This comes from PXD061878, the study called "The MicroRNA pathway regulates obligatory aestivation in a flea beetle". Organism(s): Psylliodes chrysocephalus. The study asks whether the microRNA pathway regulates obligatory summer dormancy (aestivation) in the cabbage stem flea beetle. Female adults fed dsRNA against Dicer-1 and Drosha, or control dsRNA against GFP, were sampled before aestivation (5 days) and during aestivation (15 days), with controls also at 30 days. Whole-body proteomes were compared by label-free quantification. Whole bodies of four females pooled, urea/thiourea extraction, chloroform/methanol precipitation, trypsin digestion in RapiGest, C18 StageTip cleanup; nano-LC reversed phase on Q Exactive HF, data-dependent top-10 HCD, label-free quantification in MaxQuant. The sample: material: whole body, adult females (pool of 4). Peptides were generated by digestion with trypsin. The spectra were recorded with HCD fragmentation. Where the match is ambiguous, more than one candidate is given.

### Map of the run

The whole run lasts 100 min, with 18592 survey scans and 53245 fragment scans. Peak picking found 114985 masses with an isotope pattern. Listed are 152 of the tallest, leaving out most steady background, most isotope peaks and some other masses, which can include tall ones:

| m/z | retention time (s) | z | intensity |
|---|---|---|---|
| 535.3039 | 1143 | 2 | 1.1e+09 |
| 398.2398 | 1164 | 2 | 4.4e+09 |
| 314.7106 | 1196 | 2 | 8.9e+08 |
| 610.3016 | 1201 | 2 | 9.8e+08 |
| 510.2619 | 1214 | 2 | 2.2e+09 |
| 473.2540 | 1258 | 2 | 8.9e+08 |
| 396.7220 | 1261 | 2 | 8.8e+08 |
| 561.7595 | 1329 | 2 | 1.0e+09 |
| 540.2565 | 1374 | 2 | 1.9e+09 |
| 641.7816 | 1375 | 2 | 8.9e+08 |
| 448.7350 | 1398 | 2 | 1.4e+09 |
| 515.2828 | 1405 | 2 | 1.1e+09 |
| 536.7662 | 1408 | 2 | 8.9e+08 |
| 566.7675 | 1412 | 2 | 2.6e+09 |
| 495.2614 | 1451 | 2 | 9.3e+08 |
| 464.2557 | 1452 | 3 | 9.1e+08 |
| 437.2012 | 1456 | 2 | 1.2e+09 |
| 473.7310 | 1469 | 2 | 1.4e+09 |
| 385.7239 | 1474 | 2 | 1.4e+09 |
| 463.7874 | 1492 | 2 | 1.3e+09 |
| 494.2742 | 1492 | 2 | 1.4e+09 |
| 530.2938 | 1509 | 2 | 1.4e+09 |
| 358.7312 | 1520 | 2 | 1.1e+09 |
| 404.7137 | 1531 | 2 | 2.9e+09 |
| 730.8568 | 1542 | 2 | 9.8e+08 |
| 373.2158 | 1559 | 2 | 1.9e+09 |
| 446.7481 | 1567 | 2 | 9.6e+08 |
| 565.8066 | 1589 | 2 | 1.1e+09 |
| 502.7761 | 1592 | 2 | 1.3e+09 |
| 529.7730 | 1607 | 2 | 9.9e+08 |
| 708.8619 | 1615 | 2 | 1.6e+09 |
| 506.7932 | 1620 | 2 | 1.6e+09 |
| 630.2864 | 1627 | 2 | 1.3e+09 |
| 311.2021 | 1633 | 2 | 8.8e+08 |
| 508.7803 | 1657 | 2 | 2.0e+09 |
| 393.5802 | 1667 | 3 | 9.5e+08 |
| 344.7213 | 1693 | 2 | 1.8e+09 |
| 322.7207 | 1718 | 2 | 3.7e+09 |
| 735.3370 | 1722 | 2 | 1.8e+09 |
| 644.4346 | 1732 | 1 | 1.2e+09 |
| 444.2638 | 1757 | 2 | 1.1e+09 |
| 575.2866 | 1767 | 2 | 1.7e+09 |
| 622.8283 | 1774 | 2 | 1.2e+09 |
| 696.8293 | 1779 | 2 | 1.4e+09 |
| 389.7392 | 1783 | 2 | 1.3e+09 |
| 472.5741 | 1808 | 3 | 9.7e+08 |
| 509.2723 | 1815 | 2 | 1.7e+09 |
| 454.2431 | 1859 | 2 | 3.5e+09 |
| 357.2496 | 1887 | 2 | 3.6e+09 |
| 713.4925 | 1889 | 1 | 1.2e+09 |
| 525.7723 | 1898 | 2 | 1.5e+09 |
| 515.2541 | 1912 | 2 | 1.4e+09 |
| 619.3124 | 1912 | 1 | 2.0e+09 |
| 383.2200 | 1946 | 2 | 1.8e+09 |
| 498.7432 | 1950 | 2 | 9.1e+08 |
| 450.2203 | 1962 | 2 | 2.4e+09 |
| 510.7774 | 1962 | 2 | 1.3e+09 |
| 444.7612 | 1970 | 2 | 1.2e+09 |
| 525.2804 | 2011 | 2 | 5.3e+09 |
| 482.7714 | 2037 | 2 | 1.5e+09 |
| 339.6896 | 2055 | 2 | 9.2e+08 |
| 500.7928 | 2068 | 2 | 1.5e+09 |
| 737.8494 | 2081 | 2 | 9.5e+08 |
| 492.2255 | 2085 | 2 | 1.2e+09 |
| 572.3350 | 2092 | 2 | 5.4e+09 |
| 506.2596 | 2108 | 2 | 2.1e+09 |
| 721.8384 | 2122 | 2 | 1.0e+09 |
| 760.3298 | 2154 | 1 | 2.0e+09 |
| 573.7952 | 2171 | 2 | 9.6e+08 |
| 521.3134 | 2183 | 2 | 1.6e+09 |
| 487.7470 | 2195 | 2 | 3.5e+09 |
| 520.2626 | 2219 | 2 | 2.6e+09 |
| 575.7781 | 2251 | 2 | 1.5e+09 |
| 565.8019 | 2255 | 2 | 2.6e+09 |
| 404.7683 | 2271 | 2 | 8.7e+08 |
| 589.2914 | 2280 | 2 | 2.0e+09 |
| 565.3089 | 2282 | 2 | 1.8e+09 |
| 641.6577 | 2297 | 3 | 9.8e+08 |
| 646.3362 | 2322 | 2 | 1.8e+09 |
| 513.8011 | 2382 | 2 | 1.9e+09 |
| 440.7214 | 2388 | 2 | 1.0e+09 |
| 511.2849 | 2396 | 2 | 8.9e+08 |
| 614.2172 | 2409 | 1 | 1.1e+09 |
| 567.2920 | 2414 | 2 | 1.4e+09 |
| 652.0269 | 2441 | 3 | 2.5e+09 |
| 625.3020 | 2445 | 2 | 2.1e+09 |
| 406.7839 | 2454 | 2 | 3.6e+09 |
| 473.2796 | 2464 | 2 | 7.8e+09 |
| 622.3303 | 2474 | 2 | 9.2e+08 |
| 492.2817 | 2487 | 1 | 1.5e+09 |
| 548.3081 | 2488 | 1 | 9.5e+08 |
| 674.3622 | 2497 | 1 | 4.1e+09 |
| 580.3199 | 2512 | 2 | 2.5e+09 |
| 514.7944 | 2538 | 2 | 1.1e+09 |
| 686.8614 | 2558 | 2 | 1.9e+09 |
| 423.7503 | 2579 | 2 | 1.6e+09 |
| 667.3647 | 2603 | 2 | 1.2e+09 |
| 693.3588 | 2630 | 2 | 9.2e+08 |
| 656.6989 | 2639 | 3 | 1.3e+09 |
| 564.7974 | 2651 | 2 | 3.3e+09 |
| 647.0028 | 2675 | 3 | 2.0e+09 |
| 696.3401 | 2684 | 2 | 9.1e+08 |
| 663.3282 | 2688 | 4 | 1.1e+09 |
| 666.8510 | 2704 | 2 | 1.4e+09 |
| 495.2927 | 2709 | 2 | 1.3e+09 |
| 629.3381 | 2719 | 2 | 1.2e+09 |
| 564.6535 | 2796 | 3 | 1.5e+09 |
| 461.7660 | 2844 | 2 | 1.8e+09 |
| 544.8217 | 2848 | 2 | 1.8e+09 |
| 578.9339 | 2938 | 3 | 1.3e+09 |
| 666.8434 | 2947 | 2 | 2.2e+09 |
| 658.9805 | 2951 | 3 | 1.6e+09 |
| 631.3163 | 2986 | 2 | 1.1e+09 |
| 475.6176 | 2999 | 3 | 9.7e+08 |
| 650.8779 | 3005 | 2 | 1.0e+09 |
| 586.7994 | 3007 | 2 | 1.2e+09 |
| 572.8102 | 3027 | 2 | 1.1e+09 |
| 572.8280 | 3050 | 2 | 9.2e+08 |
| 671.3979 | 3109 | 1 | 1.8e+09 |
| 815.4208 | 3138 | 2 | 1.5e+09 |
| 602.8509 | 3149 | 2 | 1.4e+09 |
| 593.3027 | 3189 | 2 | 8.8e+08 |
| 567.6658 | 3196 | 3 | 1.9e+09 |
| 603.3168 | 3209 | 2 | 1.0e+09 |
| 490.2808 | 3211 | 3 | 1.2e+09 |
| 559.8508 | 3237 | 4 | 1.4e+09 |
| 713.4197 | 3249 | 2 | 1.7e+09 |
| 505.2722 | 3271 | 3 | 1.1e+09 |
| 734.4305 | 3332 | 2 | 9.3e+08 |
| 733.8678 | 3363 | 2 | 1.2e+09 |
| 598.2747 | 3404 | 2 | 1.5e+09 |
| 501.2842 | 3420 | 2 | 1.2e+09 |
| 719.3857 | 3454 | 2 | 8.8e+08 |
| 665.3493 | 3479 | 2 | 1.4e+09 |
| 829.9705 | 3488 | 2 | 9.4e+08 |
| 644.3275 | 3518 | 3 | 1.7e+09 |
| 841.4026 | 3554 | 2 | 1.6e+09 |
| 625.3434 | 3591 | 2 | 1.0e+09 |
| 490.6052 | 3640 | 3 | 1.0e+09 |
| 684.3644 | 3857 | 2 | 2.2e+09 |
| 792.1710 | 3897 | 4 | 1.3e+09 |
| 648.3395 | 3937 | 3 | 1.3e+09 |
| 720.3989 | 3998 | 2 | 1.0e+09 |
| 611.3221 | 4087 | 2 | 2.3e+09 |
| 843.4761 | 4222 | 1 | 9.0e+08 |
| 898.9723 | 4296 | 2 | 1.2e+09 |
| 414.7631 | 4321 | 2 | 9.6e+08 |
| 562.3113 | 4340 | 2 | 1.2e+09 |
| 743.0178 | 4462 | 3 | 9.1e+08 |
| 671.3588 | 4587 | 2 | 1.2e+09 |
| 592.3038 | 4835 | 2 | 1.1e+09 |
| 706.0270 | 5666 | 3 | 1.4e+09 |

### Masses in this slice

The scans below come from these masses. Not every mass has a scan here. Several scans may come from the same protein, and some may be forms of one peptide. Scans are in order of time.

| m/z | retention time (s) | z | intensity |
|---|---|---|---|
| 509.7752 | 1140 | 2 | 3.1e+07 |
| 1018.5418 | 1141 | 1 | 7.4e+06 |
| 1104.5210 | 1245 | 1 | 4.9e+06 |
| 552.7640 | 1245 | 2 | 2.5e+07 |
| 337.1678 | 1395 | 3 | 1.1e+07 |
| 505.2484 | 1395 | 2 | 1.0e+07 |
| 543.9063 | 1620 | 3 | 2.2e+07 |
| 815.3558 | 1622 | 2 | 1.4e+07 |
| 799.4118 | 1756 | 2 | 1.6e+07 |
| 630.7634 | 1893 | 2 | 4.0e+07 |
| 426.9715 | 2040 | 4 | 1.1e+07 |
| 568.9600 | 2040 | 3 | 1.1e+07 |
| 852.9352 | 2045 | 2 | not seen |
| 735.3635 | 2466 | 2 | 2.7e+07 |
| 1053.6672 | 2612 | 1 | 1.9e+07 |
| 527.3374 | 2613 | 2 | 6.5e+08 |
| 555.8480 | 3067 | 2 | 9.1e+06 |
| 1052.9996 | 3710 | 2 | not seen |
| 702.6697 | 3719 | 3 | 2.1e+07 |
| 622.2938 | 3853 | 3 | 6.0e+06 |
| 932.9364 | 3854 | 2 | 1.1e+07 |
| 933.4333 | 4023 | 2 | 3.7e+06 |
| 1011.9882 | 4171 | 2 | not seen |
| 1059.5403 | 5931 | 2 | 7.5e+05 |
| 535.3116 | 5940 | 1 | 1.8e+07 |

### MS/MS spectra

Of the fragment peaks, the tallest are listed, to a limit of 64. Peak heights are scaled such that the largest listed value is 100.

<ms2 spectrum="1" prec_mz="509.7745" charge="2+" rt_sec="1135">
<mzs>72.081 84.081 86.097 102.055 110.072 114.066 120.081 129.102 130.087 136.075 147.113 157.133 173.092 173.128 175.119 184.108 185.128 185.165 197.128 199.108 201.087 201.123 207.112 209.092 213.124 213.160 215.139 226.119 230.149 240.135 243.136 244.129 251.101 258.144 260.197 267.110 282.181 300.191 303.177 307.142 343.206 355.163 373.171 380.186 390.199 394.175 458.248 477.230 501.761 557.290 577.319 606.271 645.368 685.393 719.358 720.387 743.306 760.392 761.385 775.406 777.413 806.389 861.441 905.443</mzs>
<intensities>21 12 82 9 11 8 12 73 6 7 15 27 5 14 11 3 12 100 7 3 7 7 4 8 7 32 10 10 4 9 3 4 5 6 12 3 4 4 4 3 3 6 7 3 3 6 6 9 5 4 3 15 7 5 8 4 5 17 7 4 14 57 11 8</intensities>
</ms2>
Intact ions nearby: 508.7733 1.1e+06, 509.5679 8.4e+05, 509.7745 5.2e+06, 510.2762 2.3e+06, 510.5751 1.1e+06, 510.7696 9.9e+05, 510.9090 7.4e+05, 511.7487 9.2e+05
First choice: LVSIESNEK
Confidence in the match: almost certain, 99%
Next best: n/a
Peaks accounted for:
* 72.08 = immonium V
* 84.08 = immonium K-NH3
* 86.10 = immonium L/I
* 102.06 = immonium E
* 129.10 = y1-H2O
* 130.09 = y1-NH3
* 147.11 = y1
* 173.13 = int(SI-CO)
* 185.17 = a2
* 201.12 = int(SI)
* 213.16 = b2
* 215.14 = int(IE-CO)
* 243.14 = int(IE)
* 258.14 = y2-H2O
* 282.18 = b3-H2O
* 300.19 = b3
* 373.17 = y3-NH3
* 390.20 = y3
* 477.23 = y4
* 606.27 = y5
* 719.36 = y6
* 806.39 = y7

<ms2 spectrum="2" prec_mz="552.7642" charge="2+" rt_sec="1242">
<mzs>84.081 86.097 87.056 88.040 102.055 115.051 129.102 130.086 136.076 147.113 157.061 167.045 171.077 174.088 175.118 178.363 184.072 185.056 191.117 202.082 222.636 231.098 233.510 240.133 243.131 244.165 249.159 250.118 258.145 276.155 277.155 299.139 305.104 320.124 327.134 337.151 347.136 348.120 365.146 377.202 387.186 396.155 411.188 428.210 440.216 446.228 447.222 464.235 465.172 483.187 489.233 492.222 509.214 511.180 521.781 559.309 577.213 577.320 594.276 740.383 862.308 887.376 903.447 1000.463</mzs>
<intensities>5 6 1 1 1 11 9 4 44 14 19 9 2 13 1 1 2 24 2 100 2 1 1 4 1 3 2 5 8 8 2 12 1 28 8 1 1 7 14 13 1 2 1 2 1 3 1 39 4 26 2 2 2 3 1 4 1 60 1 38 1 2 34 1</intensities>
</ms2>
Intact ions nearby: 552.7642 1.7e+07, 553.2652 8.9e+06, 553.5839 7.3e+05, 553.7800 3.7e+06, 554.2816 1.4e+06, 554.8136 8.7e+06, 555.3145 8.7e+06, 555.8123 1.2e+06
First choice: SNYYLSTEK
Confidence in the match: almost certain, 99%
Next best: n/a
Peaks accounted for:
* 84.08 = immonium K-NH3
* 86.10 = immonium L/I
* 87.06 = immonium N
* 102.06 = immonium E
* 129.10 = y1-H2O
* 130.09 = y1-NH3
* 136.08 = immonium Y
* 147.11 = y1
* 174.09 = a2
* 184.07 = b2-H2O
* 185.06 = b2-NH3
* 202.08 = b2
* 231.10 = int(TE)
* 249.16 = int(YL-CO)
* 258.15 = y2-H2O
* 276.16 = y2
* 277.16 = int(YL)
* 299.14 = int(YY-CO)
* 327.13 = int(YY)
* 337.15 = a3
* 347.14 = b3-H2O
* 348.12 = b3-NH3
* 365.15 = b3
* 377.20 = y3
* 440.22 = int(YYL)
* 446.23 = y4-H2O
* 464.24 = y4
* 511.18 = b4-NH3
* 559.31 = y5-H2O
* 577.32 = y5
* 740.38 = y6
* 903.45 = y7
* 1000.46 = y8-NH3

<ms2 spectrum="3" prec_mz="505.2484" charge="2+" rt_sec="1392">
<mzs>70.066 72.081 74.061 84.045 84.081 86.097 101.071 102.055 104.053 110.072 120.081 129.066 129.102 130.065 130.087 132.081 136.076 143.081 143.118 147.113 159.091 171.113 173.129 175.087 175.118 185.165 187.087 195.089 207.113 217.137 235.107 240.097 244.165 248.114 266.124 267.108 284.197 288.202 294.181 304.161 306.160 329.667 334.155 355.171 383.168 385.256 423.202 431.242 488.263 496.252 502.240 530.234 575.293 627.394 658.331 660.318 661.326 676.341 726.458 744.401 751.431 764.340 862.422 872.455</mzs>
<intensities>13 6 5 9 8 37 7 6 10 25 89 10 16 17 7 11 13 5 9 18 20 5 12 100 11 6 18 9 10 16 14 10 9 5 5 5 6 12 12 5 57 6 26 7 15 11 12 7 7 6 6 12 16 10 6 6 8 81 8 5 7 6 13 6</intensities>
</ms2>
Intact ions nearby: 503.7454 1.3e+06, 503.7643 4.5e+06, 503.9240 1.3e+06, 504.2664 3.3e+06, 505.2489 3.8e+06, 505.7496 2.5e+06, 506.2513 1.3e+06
First choice: FWTSGHFK
Confidence in the match: almost certain, 99%
Next best: n/a
Peaks accounted for:
* 74.06 = immonium T
* 84.08 = immonium K-NH3
* 110.07 = immonium H
* 120.08 = immonium F
* 129.10 = y1-H2O
* 130.09 = y1-NH3
* 147.11 = y1
* 159.09 = immonium W
* 195.09 = int(GH)
* 294.18 = y2
* 306.16 = a2
* 329.67 = y6-H2O++
* 334.16 = b2
* 383.17 = int(TSGH)
* 423.20 = y7-NH3++
* 431.24 = y3
* 488.26 = y4
* 575.29 = y5
* 658.33 = y6-H2O
* 676.34 = y6
* 862.42 = y7

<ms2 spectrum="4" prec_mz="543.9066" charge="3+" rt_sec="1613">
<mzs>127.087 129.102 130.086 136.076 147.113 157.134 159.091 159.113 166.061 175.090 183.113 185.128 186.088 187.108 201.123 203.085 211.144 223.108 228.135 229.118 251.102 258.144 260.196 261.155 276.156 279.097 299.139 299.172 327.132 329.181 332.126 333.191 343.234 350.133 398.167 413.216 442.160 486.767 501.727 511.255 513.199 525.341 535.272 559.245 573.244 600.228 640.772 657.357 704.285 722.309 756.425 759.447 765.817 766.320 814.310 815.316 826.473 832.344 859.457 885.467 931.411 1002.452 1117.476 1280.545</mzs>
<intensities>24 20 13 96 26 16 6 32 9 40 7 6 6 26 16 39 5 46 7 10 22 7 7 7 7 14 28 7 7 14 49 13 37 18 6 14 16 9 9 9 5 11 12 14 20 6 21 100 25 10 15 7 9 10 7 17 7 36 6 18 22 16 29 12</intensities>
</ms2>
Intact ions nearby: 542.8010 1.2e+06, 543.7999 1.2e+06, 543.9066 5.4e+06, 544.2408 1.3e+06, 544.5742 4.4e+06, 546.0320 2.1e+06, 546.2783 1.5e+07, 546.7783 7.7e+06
First choice: VSYYDAVQMC(cam)HEK
Confidence in the match: almost certain, 99%
Next best: n/a
Peaks accounted for:
* 129.10 = y1-H2O
* 130.09 = y1-NH3
* 136.08 = immonium Y
* 147.11 = y1
* 159.11 = a2
* 187.11 = b2
* 258.14 = y2-H2O
* 276.16 = y2
* 299.17 = int(AVQ)
* 350.13 = int(YDA)
* 413.22 = y3
* 442.16 = int(YYD)
* 501.73 = y8++
* 513.20 = int(YYDA)
* 559.25 = y9++
* 573.24 = y4
* 640.77 = y10++
* 704.29 = y5
* 722.31 = y11++
* 765.82 = y12++
* 766.32 = y12++ iso1
* 815.32 = y6-NH3
* 832.34 = y6
* 931.41 = y7
* 1002.45 = y8
* 1117.48 = y9
* 1280.55 = y10

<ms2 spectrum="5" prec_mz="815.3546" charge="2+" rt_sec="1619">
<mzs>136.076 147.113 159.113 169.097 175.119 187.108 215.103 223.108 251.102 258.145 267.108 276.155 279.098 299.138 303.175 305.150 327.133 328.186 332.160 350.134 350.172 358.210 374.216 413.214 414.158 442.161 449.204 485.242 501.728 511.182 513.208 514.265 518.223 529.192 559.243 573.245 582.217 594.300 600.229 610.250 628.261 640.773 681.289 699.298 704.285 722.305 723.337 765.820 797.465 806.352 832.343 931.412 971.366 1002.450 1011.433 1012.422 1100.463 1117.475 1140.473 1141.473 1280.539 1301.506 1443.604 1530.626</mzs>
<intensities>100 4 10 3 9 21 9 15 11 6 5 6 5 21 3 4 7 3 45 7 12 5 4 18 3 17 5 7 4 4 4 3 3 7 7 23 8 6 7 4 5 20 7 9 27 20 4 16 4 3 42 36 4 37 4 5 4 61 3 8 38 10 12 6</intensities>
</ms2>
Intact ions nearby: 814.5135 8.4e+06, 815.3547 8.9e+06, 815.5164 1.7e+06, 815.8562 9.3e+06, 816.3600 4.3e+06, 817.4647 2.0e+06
Same neutral mass as scan 4, at another charge and at about the same time. Shared peaks include scan 4's y8, y8++, y9, y9++, y10, y10++, y11++ and y12++.
First choice: VSYYDAVQMC(cam)HEK
Confidence in the match: almost certain, 99%
Next best: n/a
Peaks accounted for:
* 136.08 = immonium Y
* 147.11 = y1
* 159.11 = a2
* 169.10 = b2-H2O
* 187.11 = b2
* 223.11 = int(SY-CO)
* 251.10 = int(SY)
* 258.15 = y2-H2O
* 267.11 = int(HE)
* 276.16 = y2
* 279.10 = int(YD)
* 299.14 = int(YY-CO)
* 327.13 = int(YY)
* 332.16 = b3-H2O
* 350.13 = int(YDA)
* 350.17 = b3
* 413.21 = y3
* 442.16 = int(YYD)
* 449.20 = int(YDAV)
* 501.73 = y8++
* 529.19 = int(SYYD)
* 559.24 = y9++
* 573.25 = y4
* 610.25 = b5-H2O
* 628.26 = b5
* 640.77 = y10++
* 681.29 = b6-H2O
* 699.30 = b6
* 704.29 = y5
* 722.31 = y11++
* 765.82 = y12++
* 806.35 = p-H2O++
* 832.34 = y6
* 931.41 = y7
* 1002.45 = y8
* 1117.48 = y9
* 1280.54 = y10
* 1443.60 = y11
* 1530.63 = y12

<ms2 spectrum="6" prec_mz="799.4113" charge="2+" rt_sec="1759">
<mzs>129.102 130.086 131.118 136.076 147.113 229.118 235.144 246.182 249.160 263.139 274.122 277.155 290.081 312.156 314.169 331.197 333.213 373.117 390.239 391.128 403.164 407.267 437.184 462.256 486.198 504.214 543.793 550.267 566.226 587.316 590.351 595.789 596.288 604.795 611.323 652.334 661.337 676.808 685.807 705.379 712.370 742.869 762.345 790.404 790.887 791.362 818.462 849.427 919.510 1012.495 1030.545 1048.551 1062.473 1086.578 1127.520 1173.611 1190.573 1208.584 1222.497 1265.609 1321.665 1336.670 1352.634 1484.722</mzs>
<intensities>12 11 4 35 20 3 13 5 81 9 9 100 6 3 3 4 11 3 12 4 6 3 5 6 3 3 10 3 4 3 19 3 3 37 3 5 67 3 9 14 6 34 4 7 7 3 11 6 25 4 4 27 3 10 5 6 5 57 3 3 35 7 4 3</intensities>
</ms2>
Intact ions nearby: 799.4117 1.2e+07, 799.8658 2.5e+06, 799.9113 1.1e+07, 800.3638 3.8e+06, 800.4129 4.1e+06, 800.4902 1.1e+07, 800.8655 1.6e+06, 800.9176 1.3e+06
First choice: IYIC(cam)ETIDKESVK
Confidence in the match: almost certain, 99%
Next best: n/a
Peaks accounted for:
* 129.10 = y1-H2O
* 130.09 = y1-NH3
* 136.08 = immonium Y
* 147.11 = y1
* 229.12 = int(ID)
* 246.18 = y2
* 249.16 = a2
* 274.12 = int(IC(cam))
* 277.16 = b2
* 290.08 = int(C(cam)E)
* 333.21 = y3
* 373.12 = int(C(cam)ET-H2O)
* 390.24 = b3
* 391.13 = int(C(cam)ET)
* 403.16 = int(IC(cam)E)
* 437.18 = int(YIC(cam))
* 462.26 = y4
* 504.21 = int(IC(cam)ET)
* 550.27 = b4
* 566.23 = int(YIC(cam)E)
* 590.35 = y5
* 595.79 = y10-H2O++
* 596.29 = y10-NH3++
* 604.80 = y10++
* 652.33 = y11-H2O++
* 661.34 = y11++
* 705.38 = y6
* 742.87 = y12++
* 762.35 = b6-H2O
* 790.40 = p-H2O++
* 818.46 = y7
* 919.51 = y8
* 1030.55 = y9-H2O
* 1048.55 = y9
* 1190.57 = y10-H2O
* 1208.58 = y10
* 1265.61 = b10
* 1321.67 = y11
* 1352.63 = b11
* 1484.72 = y12

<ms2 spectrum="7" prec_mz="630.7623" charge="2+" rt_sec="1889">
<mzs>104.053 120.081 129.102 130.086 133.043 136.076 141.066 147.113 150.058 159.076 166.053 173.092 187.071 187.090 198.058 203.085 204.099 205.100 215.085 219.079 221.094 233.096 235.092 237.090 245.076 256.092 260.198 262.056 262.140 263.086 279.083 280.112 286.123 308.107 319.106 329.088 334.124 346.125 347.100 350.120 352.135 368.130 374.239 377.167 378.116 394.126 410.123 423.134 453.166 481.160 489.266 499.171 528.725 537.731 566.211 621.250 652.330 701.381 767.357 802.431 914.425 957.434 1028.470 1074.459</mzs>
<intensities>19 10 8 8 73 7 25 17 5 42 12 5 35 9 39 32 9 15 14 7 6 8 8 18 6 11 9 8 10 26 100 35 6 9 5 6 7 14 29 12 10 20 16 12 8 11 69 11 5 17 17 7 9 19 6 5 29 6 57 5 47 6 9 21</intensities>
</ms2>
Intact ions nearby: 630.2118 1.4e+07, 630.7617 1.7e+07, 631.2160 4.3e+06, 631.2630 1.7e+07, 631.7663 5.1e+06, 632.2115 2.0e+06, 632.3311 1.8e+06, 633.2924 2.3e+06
First choice: GEC(cam)FDYDNLK
Confidence in the match: almost certain, 99%
Next best: n/a
Peaks accounted for:
* 120.08 = immonium F
* 129.10 = y1-H2O
* 130.09 = y1-NH3
* 133.04 = immonium C(cam)
* 136.08 = immonium Y
* 147.11 = y1
* 159.08 = a2
* 187.07 = b2
* 260.20 = y2
* 319.11 = a3
* 329.09 = b3-H2O
* 347.10 = b3
* 374.24 = y3
* 394.13 = int(DYD)
* 423.13 = int(C(cam)FD)
* 489.27 = y4
* 528.73 = y8-H2O++
* 537.73 = y8++
* 652.33 = y5
* 767.36 = y6
* 914.43 = y7
* 1074.46 = y8

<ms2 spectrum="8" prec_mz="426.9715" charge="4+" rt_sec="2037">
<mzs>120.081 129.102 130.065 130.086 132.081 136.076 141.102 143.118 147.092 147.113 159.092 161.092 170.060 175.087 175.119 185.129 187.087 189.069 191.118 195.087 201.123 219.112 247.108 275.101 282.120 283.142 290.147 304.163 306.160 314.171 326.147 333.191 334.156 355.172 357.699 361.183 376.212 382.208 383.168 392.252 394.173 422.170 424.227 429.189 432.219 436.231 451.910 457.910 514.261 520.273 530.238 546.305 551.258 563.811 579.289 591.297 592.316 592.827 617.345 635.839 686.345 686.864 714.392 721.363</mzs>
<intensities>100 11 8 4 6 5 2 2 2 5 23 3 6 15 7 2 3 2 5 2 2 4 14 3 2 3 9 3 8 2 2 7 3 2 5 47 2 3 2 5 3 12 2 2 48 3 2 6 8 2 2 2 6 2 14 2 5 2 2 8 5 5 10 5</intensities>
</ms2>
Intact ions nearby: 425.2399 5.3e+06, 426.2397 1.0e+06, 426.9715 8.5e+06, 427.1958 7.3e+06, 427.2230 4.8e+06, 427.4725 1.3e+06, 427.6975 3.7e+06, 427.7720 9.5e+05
First choice: FWTSGHFKPANVWK
Confidence in the match: almost certain, 99%
Next best: n/a
Peaks accounted for:
* 120.08 = immonium F
* 129.10 = y1-H2O
* 130.09 = y1-NH3
* 147.11 = y1
* 159.09 = immonium W
* 282.12 = int(SGH)
* 283.14 = int(PAN)
* 306.16 = a2
* 333.19 = y2
* 334.16 = b2
* 357.70 = y6++
* 376.21 = y9+++
* 382.21 = int(PANV)
* 383.17 = int(TSGH)
* 424.23 = y11+++
* 429.19 = int(SGHF)
* 457.91 = y12+++
* 546.31 = y4
* 563.81 = y9++
* 592.32 = y10++
* 617.35 = y5
* 635.84 = y11++
* 714.39 = y6

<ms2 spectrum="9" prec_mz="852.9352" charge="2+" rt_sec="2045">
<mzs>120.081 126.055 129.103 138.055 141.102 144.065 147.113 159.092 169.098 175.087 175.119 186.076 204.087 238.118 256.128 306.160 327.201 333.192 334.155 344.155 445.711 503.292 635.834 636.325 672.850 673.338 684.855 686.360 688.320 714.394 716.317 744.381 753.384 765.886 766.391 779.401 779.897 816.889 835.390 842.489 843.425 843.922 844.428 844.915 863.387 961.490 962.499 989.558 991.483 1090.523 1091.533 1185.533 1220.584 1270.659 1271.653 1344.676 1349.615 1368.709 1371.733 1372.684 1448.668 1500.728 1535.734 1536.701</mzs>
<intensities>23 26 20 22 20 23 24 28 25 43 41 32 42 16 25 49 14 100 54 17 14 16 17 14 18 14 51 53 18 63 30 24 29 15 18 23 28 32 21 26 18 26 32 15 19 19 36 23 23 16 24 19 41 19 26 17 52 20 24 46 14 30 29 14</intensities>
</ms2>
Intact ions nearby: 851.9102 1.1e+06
Same neutral mass as scan 8, at another charge and at about the same time. Shared peaks include scan 8's b2, y1, y2, y6 and y11++.
First choice: FWTSGHFKPANVWK
Confidence in the match: almost certain, 99%
Next best: n/a
Peaks accounted for:
* 120.08 = immonium F
* 129.10 = y1-H2O
* 141.10 = int(PA-CO)
* 147.11 = y1
* 159.09 = immonium W
* 169.10 = int(PA)
* 306.16 = a2
* 333.19 = y2
* 334.16 = b2
* 635.83 = y11++
* 686.36 = y12++
* 688.32 = a6
* 714.39 = y6
* 716.32 = b6
* 779.40 = y13++
* 779.90 = y13++ iso1
* 835.39 = a7
* 842.49 = y7
* 843.92 = p-H2O++
* 844.43 = p-NH3++
* 863.39 = b7
* 989.56 = y8
* 991.48 = b8
* 1270.66 = y11
* 1271.65 = y11 iso1
* 1371.73 = y12
* 1372.68 = b12

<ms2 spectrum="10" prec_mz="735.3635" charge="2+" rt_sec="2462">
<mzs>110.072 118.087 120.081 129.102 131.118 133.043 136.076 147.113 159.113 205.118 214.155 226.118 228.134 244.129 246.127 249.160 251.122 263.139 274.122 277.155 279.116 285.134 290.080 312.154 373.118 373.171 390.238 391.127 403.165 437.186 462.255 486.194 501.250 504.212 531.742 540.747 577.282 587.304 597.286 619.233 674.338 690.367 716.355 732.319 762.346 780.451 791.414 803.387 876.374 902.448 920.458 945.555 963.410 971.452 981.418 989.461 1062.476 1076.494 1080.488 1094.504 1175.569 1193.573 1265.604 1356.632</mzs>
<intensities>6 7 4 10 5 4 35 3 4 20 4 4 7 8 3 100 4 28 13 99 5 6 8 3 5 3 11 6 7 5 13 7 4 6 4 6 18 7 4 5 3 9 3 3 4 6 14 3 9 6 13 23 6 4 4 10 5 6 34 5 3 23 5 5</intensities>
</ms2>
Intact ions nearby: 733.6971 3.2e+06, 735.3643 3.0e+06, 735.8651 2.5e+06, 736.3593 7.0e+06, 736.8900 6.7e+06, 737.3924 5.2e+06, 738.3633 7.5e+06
Relative to scan 6, this peptide measures about 128.10 Da lighter. Shared peaks include scan 6's b2, b3 and b10. Moved by the same mass: that scan's y2 to 118.09 (y1 here), y3 to 205.12 (y2 here), y5 to 462.26 (y4 here), y6 to 577.28 (y5 here), y7 to 690.37 (y6 here).
First choice: IYIC(cam)ETIDKESV
Confidence in the match: almost certain, 99%
Next best: n/a
Peaks accounted for:
* 118.09 = y1
* 133.04 = immonium C(cam)
* 136.08 = immonium Y
* 205.12 = y2
* 244.13 = int(DK)
* 246.13 = int(IC(cam)-CO)
* 249.16 = a2
* 274.12 = int(IC(cam))
* 277.16 = b2
* 290.08 = int(C(cam)E)
* 373.12 = int(C(cam)ET-H2O)
* 373.17 = int(DKE)
* 390.24 = b3
* 391.13 = int(C(cam)ET)
* 403.17 = int(IC(cam)E)
* 437.19 = int(YIC(cam))
* 462.26 = y4
* 504.21 = int(IC(cam)ET)
* 531.74 = y9-H2O++
* 540.75 = y9++
* 577.28 = y5
* 597.29 = y10++
* 690.37 = y6
* 762.35 = b6-H2O
* 791.41 = y7
* 902.45 = y8-H2O
* 920.46 = y8
* 1062.48 = y9-H2O
* 1080.49 = y9
* 1175.57 = y10-H2O
* 1193.57 = y10
* 1265.60 = b10
* 1356.63 = y11

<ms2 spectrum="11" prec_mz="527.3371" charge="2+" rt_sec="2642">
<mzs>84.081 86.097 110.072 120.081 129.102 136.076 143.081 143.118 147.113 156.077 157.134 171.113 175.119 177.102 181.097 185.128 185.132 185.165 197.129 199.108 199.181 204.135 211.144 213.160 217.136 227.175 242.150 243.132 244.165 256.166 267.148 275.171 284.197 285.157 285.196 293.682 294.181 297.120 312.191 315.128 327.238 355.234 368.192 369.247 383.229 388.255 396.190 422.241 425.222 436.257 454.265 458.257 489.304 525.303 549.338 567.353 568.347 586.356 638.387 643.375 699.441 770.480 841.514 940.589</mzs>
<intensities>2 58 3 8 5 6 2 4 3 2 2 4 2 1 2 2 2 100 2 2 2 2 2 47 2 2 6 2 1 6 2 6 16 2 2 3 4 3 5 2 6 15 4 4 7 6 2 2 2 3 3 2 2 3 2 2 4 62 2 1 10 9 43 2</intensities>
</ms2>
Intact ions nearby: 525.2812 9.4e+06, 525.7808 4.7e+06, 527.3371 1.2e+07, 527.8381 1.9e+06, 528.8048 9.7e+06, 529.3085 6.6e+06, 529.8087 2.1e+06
First choice: LVAAIPTLAGK
Confidence in the match: almost certain, 99%
Next best: n/a
Peaks accounted for:
* 84.08 = immonium K-NH3
* 86.10 = immonium L/I
* 129.10 = y1-H2O
* 143.08 = int(AA)
* 143.12 = int(VA-CO)
* 147.11 = y1
* 157.13 = int(AI-CO)
* 171.11 = int(VA)
* 181.10 = int(PT-H2O)
* 185.13 = int(AI)
* 185.17 = a2
* 199.11 = int(PT)
* 204.14 = y2
* 211.14 = int(IP)
* 213.16 = b2
* 242.15 = int(VAA)
* 256.17 = int(AAI)
* 275.17 = y3
* 284.20 = b3
* 293.68 = y6++
* 294.18 = int(IPT-H2O)
* 312.19 = int(IPT)
* 327.24 = a4
* 355.23 = b4
* 383.23 = int(AIPT)
* 388.26 = y4
* 489.30 = y5
* 568.35 = y6-H2O
* 586.36 = y6
* 699.44 = y7
* 770.48 = y8
* 841.51 = y9
* 940.59 = y10

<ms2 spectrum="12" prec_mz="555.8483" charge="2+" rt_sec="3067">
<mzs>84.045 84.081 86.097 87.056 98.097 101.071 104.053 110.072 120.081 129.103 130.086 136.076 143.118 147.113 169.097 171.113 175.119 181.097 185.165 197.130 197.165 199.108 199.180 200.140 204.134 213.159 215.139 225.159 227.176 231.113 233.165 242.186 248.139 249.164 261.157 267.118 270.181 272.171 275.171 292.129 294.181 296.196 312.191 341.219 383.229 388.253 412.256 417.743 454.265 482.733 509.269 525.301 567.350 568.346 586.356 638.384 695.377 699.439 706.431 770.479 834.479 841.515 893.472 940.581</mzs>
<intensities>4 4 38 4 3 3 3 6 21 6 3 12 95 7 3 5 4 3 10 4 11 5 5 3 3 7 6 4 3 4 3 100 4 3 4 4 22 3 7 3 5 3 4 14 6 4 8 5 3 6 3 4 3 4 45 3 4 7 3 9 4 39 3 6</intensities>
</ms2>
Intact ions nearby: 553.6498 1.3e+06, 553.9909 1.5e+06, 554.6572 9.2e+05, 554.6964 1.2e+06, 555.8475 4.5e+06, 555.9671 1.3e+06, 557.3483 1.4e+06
Relative to scan 11, the neutral mass is about 57.02 Da heavier. Recurring here: scan 11's y2, y3, y4, y6, y7, y8, y9 and y10. Moved by the same mass: that scan's b2 to 270.18, b3 to 341.22, b4 to 412.26.
First choice: (cam)-LVAAIPTLAGK
Confidence in the match: highly likely, 90%
Next best: n/a
Peaks accounted for:
* 84.08 = immonium K-NH3
* 86.10 = immonium L/I
* 129.10 = y1-H2O
* 130.09 = y1-NH3
* 143.12 = a1
* 147.11 = y1
* 171.11 = b1
* 181.10 = int(PT-H2O)
* 197.13 = int(TL-H2O)
* 199.11 = int(PT)
* 204.13 = y2
* 215.14 = int(TL)
* 242.19 = a2
* 270.18 = b2
* 275.17 = y3
* 294.18 = int(IPT-H2O)
* 312.19 = int(IPT)
* 341.22 = b3
* 383.23 = int(AIPT)
* 388.25 = y4
* 412.26 = b4
* 568.35 = y6-H2O
* 586.36 = y6
* 699.44 = y7
* 770.48 = y8
* 841.52 = y9
* 940.58 = y10

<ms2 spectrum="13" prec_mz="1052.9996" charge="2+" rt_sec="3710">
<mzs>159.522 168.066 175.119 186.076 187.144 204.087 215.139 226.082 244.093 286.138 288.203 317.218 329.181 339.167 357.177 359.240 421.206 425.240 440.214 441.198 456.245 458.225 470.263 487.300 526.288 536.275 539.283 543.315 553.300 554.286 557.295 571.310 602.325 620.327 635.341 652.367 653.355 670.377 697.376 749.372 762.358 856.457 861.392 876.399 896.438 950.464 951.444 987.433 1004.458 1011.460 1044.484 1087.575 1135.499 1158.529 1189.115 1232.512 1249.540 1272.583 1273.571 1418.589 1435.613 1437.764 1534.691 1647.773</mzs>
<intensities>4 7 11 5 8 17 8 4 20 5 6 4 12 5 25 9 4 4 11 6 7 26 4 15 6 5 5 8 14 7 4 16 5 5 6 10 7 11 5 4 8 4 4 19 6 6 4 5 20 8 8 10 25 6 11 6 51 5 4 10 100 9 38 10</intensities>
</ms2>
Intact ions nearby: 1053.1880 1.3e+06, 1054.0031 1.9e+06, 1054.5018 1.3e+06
First choice: TLNELVWNMQNC(cam)DQALR
Confidence in the match: almost certain, 99%
Next best: n/a
Peaks accounted for:
* 175.12 = y1
* 187.14 = a2
* 215.14 = b2
* 226.08 = int(NE-H2O)
* 244.09 = int(NE)
* 288.20 = y2
* 329.18 = b3
* 339.17 = int(LNE-H2O)
* 357.18 = int(LNE)
* 359.24 = y3
* 440.21 = b4-H2O
* 441.20 = b4-NH3
* 456.25 = int(NELV)
* 458.23 = b4
* 470.26 = int(LNEL)
* 487.30 = y4
* 543.32 = a5
* 553.30 = b5-H2O
* 554.29 = b5-NH3
* 571.31 = b5
* 602.33 = y5
* 652.37 = b6-H2O
* 653.36 = b6-NH3
* 670.38 = b6
* 762.36 = y6
* 856.46 = b7
* 876.40 = y7
* 987.43 = y8-NH3
* 1004.46 = y8
* 1044.48 = p-NH3++
* 1135.50 = y9
* 1232.51 = y10-NH3
* 1249.54 = y10
* 1418.59 = y11-NH3
* 1435.61 = y11
* 1534.69 = y12
* 1647.77 = y13

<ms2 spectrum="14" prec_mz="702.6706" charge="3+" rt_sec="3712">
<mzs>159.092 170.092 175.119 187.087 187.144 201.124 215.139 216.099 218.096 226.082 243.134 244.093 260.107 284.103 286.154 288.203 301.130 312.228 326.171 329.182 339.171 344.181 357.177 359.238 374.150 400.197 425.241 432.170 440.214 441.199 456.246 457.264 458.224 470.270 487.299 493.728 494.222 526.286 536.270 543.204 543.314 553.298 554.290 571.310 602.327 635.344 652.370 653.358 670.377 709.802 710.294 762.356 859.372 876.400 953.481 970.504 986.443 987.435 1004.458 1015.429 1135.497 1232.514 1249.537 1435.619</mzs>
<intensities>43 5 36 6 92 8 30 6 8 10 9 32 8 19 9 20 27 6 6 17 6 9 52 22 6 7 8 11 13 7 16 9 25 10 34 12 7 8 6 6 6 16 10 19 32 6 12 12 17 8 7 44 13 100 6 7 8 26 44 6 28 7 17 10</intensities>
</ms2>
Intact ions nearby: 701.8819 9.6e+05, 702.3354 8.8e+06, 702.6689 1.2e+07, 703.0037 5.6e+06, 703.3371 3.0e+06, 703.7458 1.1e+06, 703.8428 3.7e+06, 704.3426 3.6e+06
First choice: TLNELVWNMQNC(cam)DQALR as its M+1 isotope
Confidence in the match: almost certain, 99%
Next best: n/a
Peaks accounted for:
* 159.09 = immonium W
* 175.12 = y1
* 187.14 = a2
* 215.14 = b2
* 216.10 = int(NE-CO)
* 226.08 = int(NE-H2O)
* 243.13 = int(EL)
* 244.09 = int(NE)
* 260.11 = int(MQ)
* 286.15 = int(VW)
* 288.20 = y2
* 301.13 = int(WN)
* 329.18 = b3
* 357.18 = int(LNE)
* 359.24 = y3
* 374.15 = int(NMQ)
* 400.20 = int(VWN)
* 432.17 = int(WNM)
* 440.21 = b4-H2O
* 441.20 = b4-NH3
* 456.25 = int(NELV)
* 458.22 = b4
* 470.27 = y4-NH3
* 487.30 = y4
* 493.73 = y8-H2O++
* 494.22 = y8-NH3++
* 543.31 = a5
* 553.30 = b5-H2O
* 571.31 = b5
* 602.33 = y5
* 652.37 = b6-H2O
* 670.38 = b6
* 709.80 = y11-NH3++
* 762.36 = y6
* 859.37 = y7-NH3
* 876.40 = y7
* 953.48 = b8-NH3
* 970.50 = b8
* 986.44 = y8-H2O
* 987.44 = y8-NH3
* 1004.46 = y8
* 1135.50 = y9
* 1232.51 = y10-NH3
* 1249.54 = y10
* 1435.62 = y11

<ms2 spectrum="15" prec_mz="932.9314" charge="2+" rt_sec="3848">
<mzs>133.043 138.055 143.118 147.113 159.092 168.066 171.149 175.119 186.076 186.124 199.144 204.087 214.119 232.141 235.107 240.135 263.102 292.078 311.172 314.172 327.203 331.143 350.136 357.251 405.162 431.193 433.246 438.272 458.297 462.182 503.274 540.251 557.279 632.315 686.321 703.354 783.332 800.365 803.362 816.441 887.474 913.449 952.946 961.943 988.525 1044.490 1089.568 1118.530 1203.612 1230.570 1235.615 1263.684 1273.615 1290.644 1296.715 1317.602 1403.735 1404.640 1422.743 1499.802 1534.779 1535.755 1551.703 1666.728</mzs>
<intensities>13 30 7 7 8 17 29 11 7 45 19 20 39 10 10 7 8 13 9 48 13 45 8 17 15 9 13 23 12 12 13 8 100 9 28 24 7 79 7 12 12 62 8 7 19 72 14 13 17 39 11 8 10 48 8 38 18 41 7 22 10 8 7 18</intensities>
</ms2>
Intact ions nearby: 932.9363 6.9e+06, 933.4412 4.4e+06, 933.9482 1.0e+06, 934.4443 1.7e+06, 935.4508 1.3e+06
First choice: VVDFSSWMINEPNNGR
Confidence in the match: highly likely, 90%
Next best: n/a
Peaks accounted for:
* 159.09 = immonium W
* 171.15 = a2
* 175.12 = y1
* 199.14 = b2
* 232.14 = y2
* 235.11 = int(FS)
* 263.10 = int(DF)
* 314.17 = b3
* 350.14 = int(DFS)
* 405.16 = int(SWM)
* 540.25 = y5-NH3
* 557.28 = y5
* 686.32 = y6
* 783.33 = y7-NH3
* 800.37 = y7
* 913.45 = y8
* 1044.49 = y9
* 1230.57 = y10
* 1317.60 = y11
* 1404.64 = y12
* 1551.70 = y13
* 1666.73 = y14

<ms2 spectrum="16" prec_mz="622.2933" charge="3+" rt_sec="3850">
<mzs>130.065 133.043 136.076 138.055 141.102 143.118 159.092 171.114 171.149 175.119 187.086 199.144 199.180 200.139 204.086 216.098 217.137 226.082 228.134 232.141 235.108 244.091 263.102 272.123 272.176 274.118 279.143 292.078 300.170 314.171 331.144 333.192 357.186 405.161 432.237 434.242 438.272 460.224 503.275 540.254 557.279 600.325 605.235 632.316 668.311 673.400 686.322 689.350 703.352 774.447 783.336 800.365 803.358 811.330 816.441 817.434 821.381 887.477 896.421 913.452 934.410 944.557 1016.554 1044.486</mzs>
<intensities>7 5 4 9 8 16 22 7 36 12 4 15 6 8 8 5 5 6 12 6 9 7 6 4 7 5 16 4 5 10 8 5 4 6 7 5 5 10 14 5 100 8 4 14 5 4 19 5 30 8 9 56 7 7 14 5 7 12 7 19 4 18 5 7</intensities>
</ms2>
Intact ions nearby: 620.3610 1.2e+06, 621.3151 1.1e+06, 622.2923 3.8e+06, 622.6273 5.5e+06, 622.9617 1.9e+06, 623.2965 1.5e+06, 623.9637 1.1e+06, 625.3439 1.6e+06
The same neutral mass as scan 15, in a different charge state and at about the same time. Shared peaks include that scan's b3, y1, y2, y5, y6, y7, y8 and y9.
First choice: VVDFSSWMINEPNNGR
Confidence in the match: almost certain, 99%
Next best: n/a
Peaks accounted for:
* 159.09 = immonium W
* 171.15 = a2
* 175.12 = y1
* 199.14 = b2
* 200.14 = int(IN-CO)
* 216.10 = int(NE-CO)
* 226.08 = int(NE-H2O)
* 228.13 = int(IN)
* 232.14 = y2
* 235.11 = int(FS)
* 244.09 = int(NE)
* 263.10 = int(DF)
* 274.12 = int(SW)
* 279.14 = y5++
* 314.17 = b3
* 405.16 = int(SWM)
* 460.22 = y4
* 540.25 = y5-NH3
* 557.28 = y5
* 668.31 = y6-H2O
* 686.32 = y6
* 783.34 = y7-NH3
* 800.37 = y7
* 821.38 = b7
* 896.42 = y8-NH3
* 913.45 = y8
* 934.41 = b8-H2O
* 1044.49 = y9

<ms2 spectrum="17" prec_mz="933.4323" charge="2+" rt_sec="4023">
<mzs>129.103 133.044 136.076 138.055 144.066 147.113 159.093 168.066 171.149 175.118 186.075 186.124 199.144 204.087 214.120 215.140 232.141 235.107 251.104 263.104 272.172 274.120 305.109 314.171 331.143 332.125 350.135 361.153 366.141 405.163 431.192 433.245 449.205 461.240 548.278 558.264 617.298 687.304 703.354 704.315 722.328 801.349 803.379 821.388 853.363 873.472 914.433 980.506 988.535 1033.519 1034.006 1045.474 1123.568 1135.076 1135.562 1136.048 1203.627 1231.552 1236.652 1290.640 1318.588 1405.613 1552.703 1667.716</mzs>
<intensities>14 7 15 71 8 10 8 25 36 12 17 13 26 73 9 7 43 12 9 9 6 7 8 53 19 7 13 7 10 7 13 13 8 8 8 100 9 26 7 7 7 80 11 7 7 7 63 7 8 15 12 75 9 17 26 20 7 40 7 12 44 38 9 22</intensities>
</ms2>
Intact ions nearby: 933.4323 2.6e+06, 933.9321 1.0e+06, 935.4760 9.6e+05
Against scan 16, the neutral mass is about 0.99 Da heavier. The peaks in common include that scan's b2, b3, b7, y1 and y2. Shifted by that mass: that scan's y5 to 558.26, y6 to 687.30, y7 to 801.35, y8 to 914.43, y9 to 1045.47.
First choice: VVDFSSWMINEPNN(deam)GR
Confidence in the match: almost certain, 98%
Next best: n/a
Peaks accounted for:
* 159.09 = immonium W
* 171.15 = a2
* 175.12 = y1
* 199.14 = b2
* 232.14 = y2
* 235.11 = int(FS)
* 263.10 = int(DF)
* 274.12 = int(SW)
* 314.17 = b3
* 332.13 = int(DFS-H2O)
* 350.14 = int(DFS)
* 361.15 = int(SSW)
* 405.16 = int(SWM)
* 433.25 = a4
* 449.21 = y8-NH3++
* 461.24 = b4
* 548.28 = b5
* 558.26 = y5
* 617.30 = b6-H2O
* 687.30 = y6
* 801.35 = y7
* 803.38 = b7-H2O
* 821.39 = b7
* 914.43 = y8
* 1045.47 = y9
* 1231.55 = y10
* 1318.59 = y11
* 1405.61 = y12
* 1667.72 = y14

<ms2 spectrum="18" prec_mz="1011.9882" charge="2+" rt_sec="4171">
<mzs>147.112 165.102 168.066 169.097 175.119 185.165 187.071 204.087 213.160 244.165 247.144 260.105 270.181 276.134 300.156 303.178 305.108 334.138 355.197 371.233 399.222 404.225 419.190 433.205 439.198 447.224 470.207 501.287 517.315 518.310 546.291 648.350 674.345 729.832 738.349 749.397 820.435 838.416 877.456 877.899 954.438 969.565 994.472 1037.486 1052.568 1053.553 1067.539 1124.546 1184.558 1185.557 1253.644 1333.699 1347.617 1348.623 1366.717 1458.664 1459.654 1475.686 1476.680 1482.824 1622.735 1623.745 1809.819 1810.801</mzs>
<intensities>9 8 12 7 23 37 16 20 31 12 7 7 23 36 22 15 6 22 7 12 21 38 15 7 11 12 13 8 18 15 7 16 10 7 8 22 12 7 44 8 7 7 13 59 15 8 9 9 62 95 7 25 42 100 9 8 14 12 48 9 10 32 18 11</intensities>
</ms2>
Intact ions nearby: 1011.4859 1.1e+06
First choice: none found

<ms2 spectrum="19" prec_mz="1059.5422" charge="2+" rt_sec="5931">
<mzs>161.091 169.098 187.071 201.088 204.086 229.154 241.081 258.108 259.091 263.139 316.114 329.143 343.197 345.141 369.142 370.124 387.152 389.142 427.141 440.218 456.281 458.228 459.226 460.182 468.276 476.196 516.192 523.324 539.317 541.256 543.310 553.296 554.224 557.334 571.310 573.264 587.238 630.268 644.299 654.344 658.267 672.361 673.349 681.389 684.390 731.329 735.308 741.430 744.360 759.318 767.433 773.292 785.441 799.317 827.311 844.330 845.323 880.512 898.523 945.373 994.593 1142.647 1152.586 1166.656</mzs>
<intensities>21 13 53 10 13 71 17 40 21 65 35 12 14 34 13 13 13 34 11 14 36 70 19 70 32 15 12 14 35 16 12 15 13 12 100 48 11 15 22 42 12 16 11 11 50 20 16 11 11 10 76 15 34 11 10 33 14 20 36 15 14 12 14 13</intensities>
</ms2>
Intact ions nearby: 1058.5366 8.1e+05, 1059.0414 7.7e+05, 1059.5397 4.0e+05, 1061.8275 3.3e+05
First choice: LVTEQTLEWSALM(ox)ERHR as its M+3 isotope
Confidence in the match: more likely than not, 70%
Next best: something else - less likely, 30%
Peaks accounted for:
* 343.20 = int(QTL)
* 458.23 = int(VTEQ)
* 468.28 = y3
* 553.30 = b5-H2O
* 571.31 = b5
* 654.34 = b6-H2O
* 672.36 = b6
* 744.36 = y5
* 767.43 = b7-H2O
* 785.44 = b7

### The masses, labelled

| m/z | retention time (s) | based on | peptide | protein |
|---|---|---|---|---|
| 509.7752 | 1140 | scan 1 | LVSIESNEK | C-type lectin domain-containing protein (A0A9P0D7W0) |
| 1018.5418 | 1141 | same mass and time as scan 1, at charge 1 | LVSIESNEK | C-type lectin domain-containing protein (A0A9P0D7W0) |
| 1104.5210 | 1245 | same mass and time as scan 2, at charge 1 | SNYYLSTEK | C-type lectin domain-containing protein (A0A9P0D7W0) |
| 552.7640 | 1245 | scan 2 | SNYYLSTEK | C-type lectin domain-containing protein (A0A9P0D7W0) |
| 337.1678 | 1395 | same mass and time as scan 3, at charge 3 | FWTSGHFK | C-type lectin domain-containing protein (A0A9P0D7W0) |
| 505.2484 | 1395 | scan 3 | FWTSGHFK | C-type lectin domain-containing protein (A0A9P0D7W0) |
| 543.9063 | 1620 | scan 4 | VSYYDAVQMC(cam)HEK | C-type lectin domain-containing protein (A0A9P0D7W0) |
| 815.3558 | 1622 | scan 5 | VSYYDAVQMC(cam)HEK | C-type lectin domain-containing protein (A0A9P0D7W0) |
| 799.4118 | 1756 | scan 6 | IYIC(cam)ETIDKESVK | C-type lectin domain-containing protein (A0A9P0D7W0) |
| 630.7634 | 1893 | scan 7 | GEC(cam)FDYDNLK | C-type lectin domain-containing protein (A0A9P0D7W0) |
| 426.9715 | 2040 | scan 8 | FWTSGHFKPANVWK | C-type lectin domain-containing protein (A0A9P0D7W0) |
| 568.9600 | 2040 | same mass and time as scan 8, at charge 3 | FWTSGHFKPANVWK | C-type lectin domain-containing protein (A0A9P0D7W0) |
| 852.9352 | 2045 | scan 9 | FWTSGHFKPANVWK | C-type lectin domain-containing protein (A0A9P0D7W0) |
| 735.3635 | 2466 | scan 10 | IYIC(cam)ETIDKESV | C-type lectin domain-containing protein (A0A9P0D7W0) |
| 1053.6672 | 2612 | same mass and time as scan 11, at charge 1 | LVAAIPTLAGK | ATP synthase subunit g (A0A9P0G6K1) |
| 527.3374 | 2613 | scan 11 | LVAAIPTLAGK | ATP synthase subunit g (A0A9P0G6K1) |
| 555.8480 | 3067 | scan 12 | (cam)-LVAAIPTLAGK | ATP synthase subunit g (A0A9P0G6K1) |
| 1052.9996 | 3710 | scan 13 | TLNELVWNMQNC(cam)DQALR | C-type lectin domain-containing protein (A0A9P0D7W0) |
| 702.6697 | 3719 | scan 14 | TLNELVWNMQNC(cam)DQALR as its M+1 isotope | C-type lectin domain-containing protein (A0A9P0D7W0) |
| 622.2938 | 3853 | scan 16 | VVDFSSWMINEPNNGR | C-type lectin domain-containing protein (A0A9P0D7W0) |
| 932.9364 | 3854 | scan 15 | VVDFSSWMINEPNNGR | C-type lectin domain-containing protein (A0A9P0D7W0) |
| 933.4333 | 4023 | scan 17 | VVDFSSWMINEPNN(deam)GR | C-type lectin domain-containing protein (A0A9P0D7W0) |
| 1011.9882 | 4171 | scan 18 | unknown | - |
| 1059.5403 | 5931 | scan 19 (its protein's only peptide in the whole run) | LVTEQTLEWSALM(ox)ERHR as its M+3 isotope (uncertain) | 1-phosphatidylinositol 4,5-bisphosphate phosphodiesterase (A0A9P0CDW2), if the peptide is right (rests on one peptide) |
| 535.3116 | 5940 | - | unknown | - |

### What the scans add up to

- Scans 1, 2, 3, 4, 5, 6, 7, 8, 9, 10, 13, 14, 15, 16 and 17: 10 peptides of C-type lectin domain-containing protein (PSYICH_LOCUS13351, A0A9P0D7W0). These scans cover residues 37-58, 104-113, 127-143, 199-207, 223-236, 242-257 and 284-296 of its 301 residues.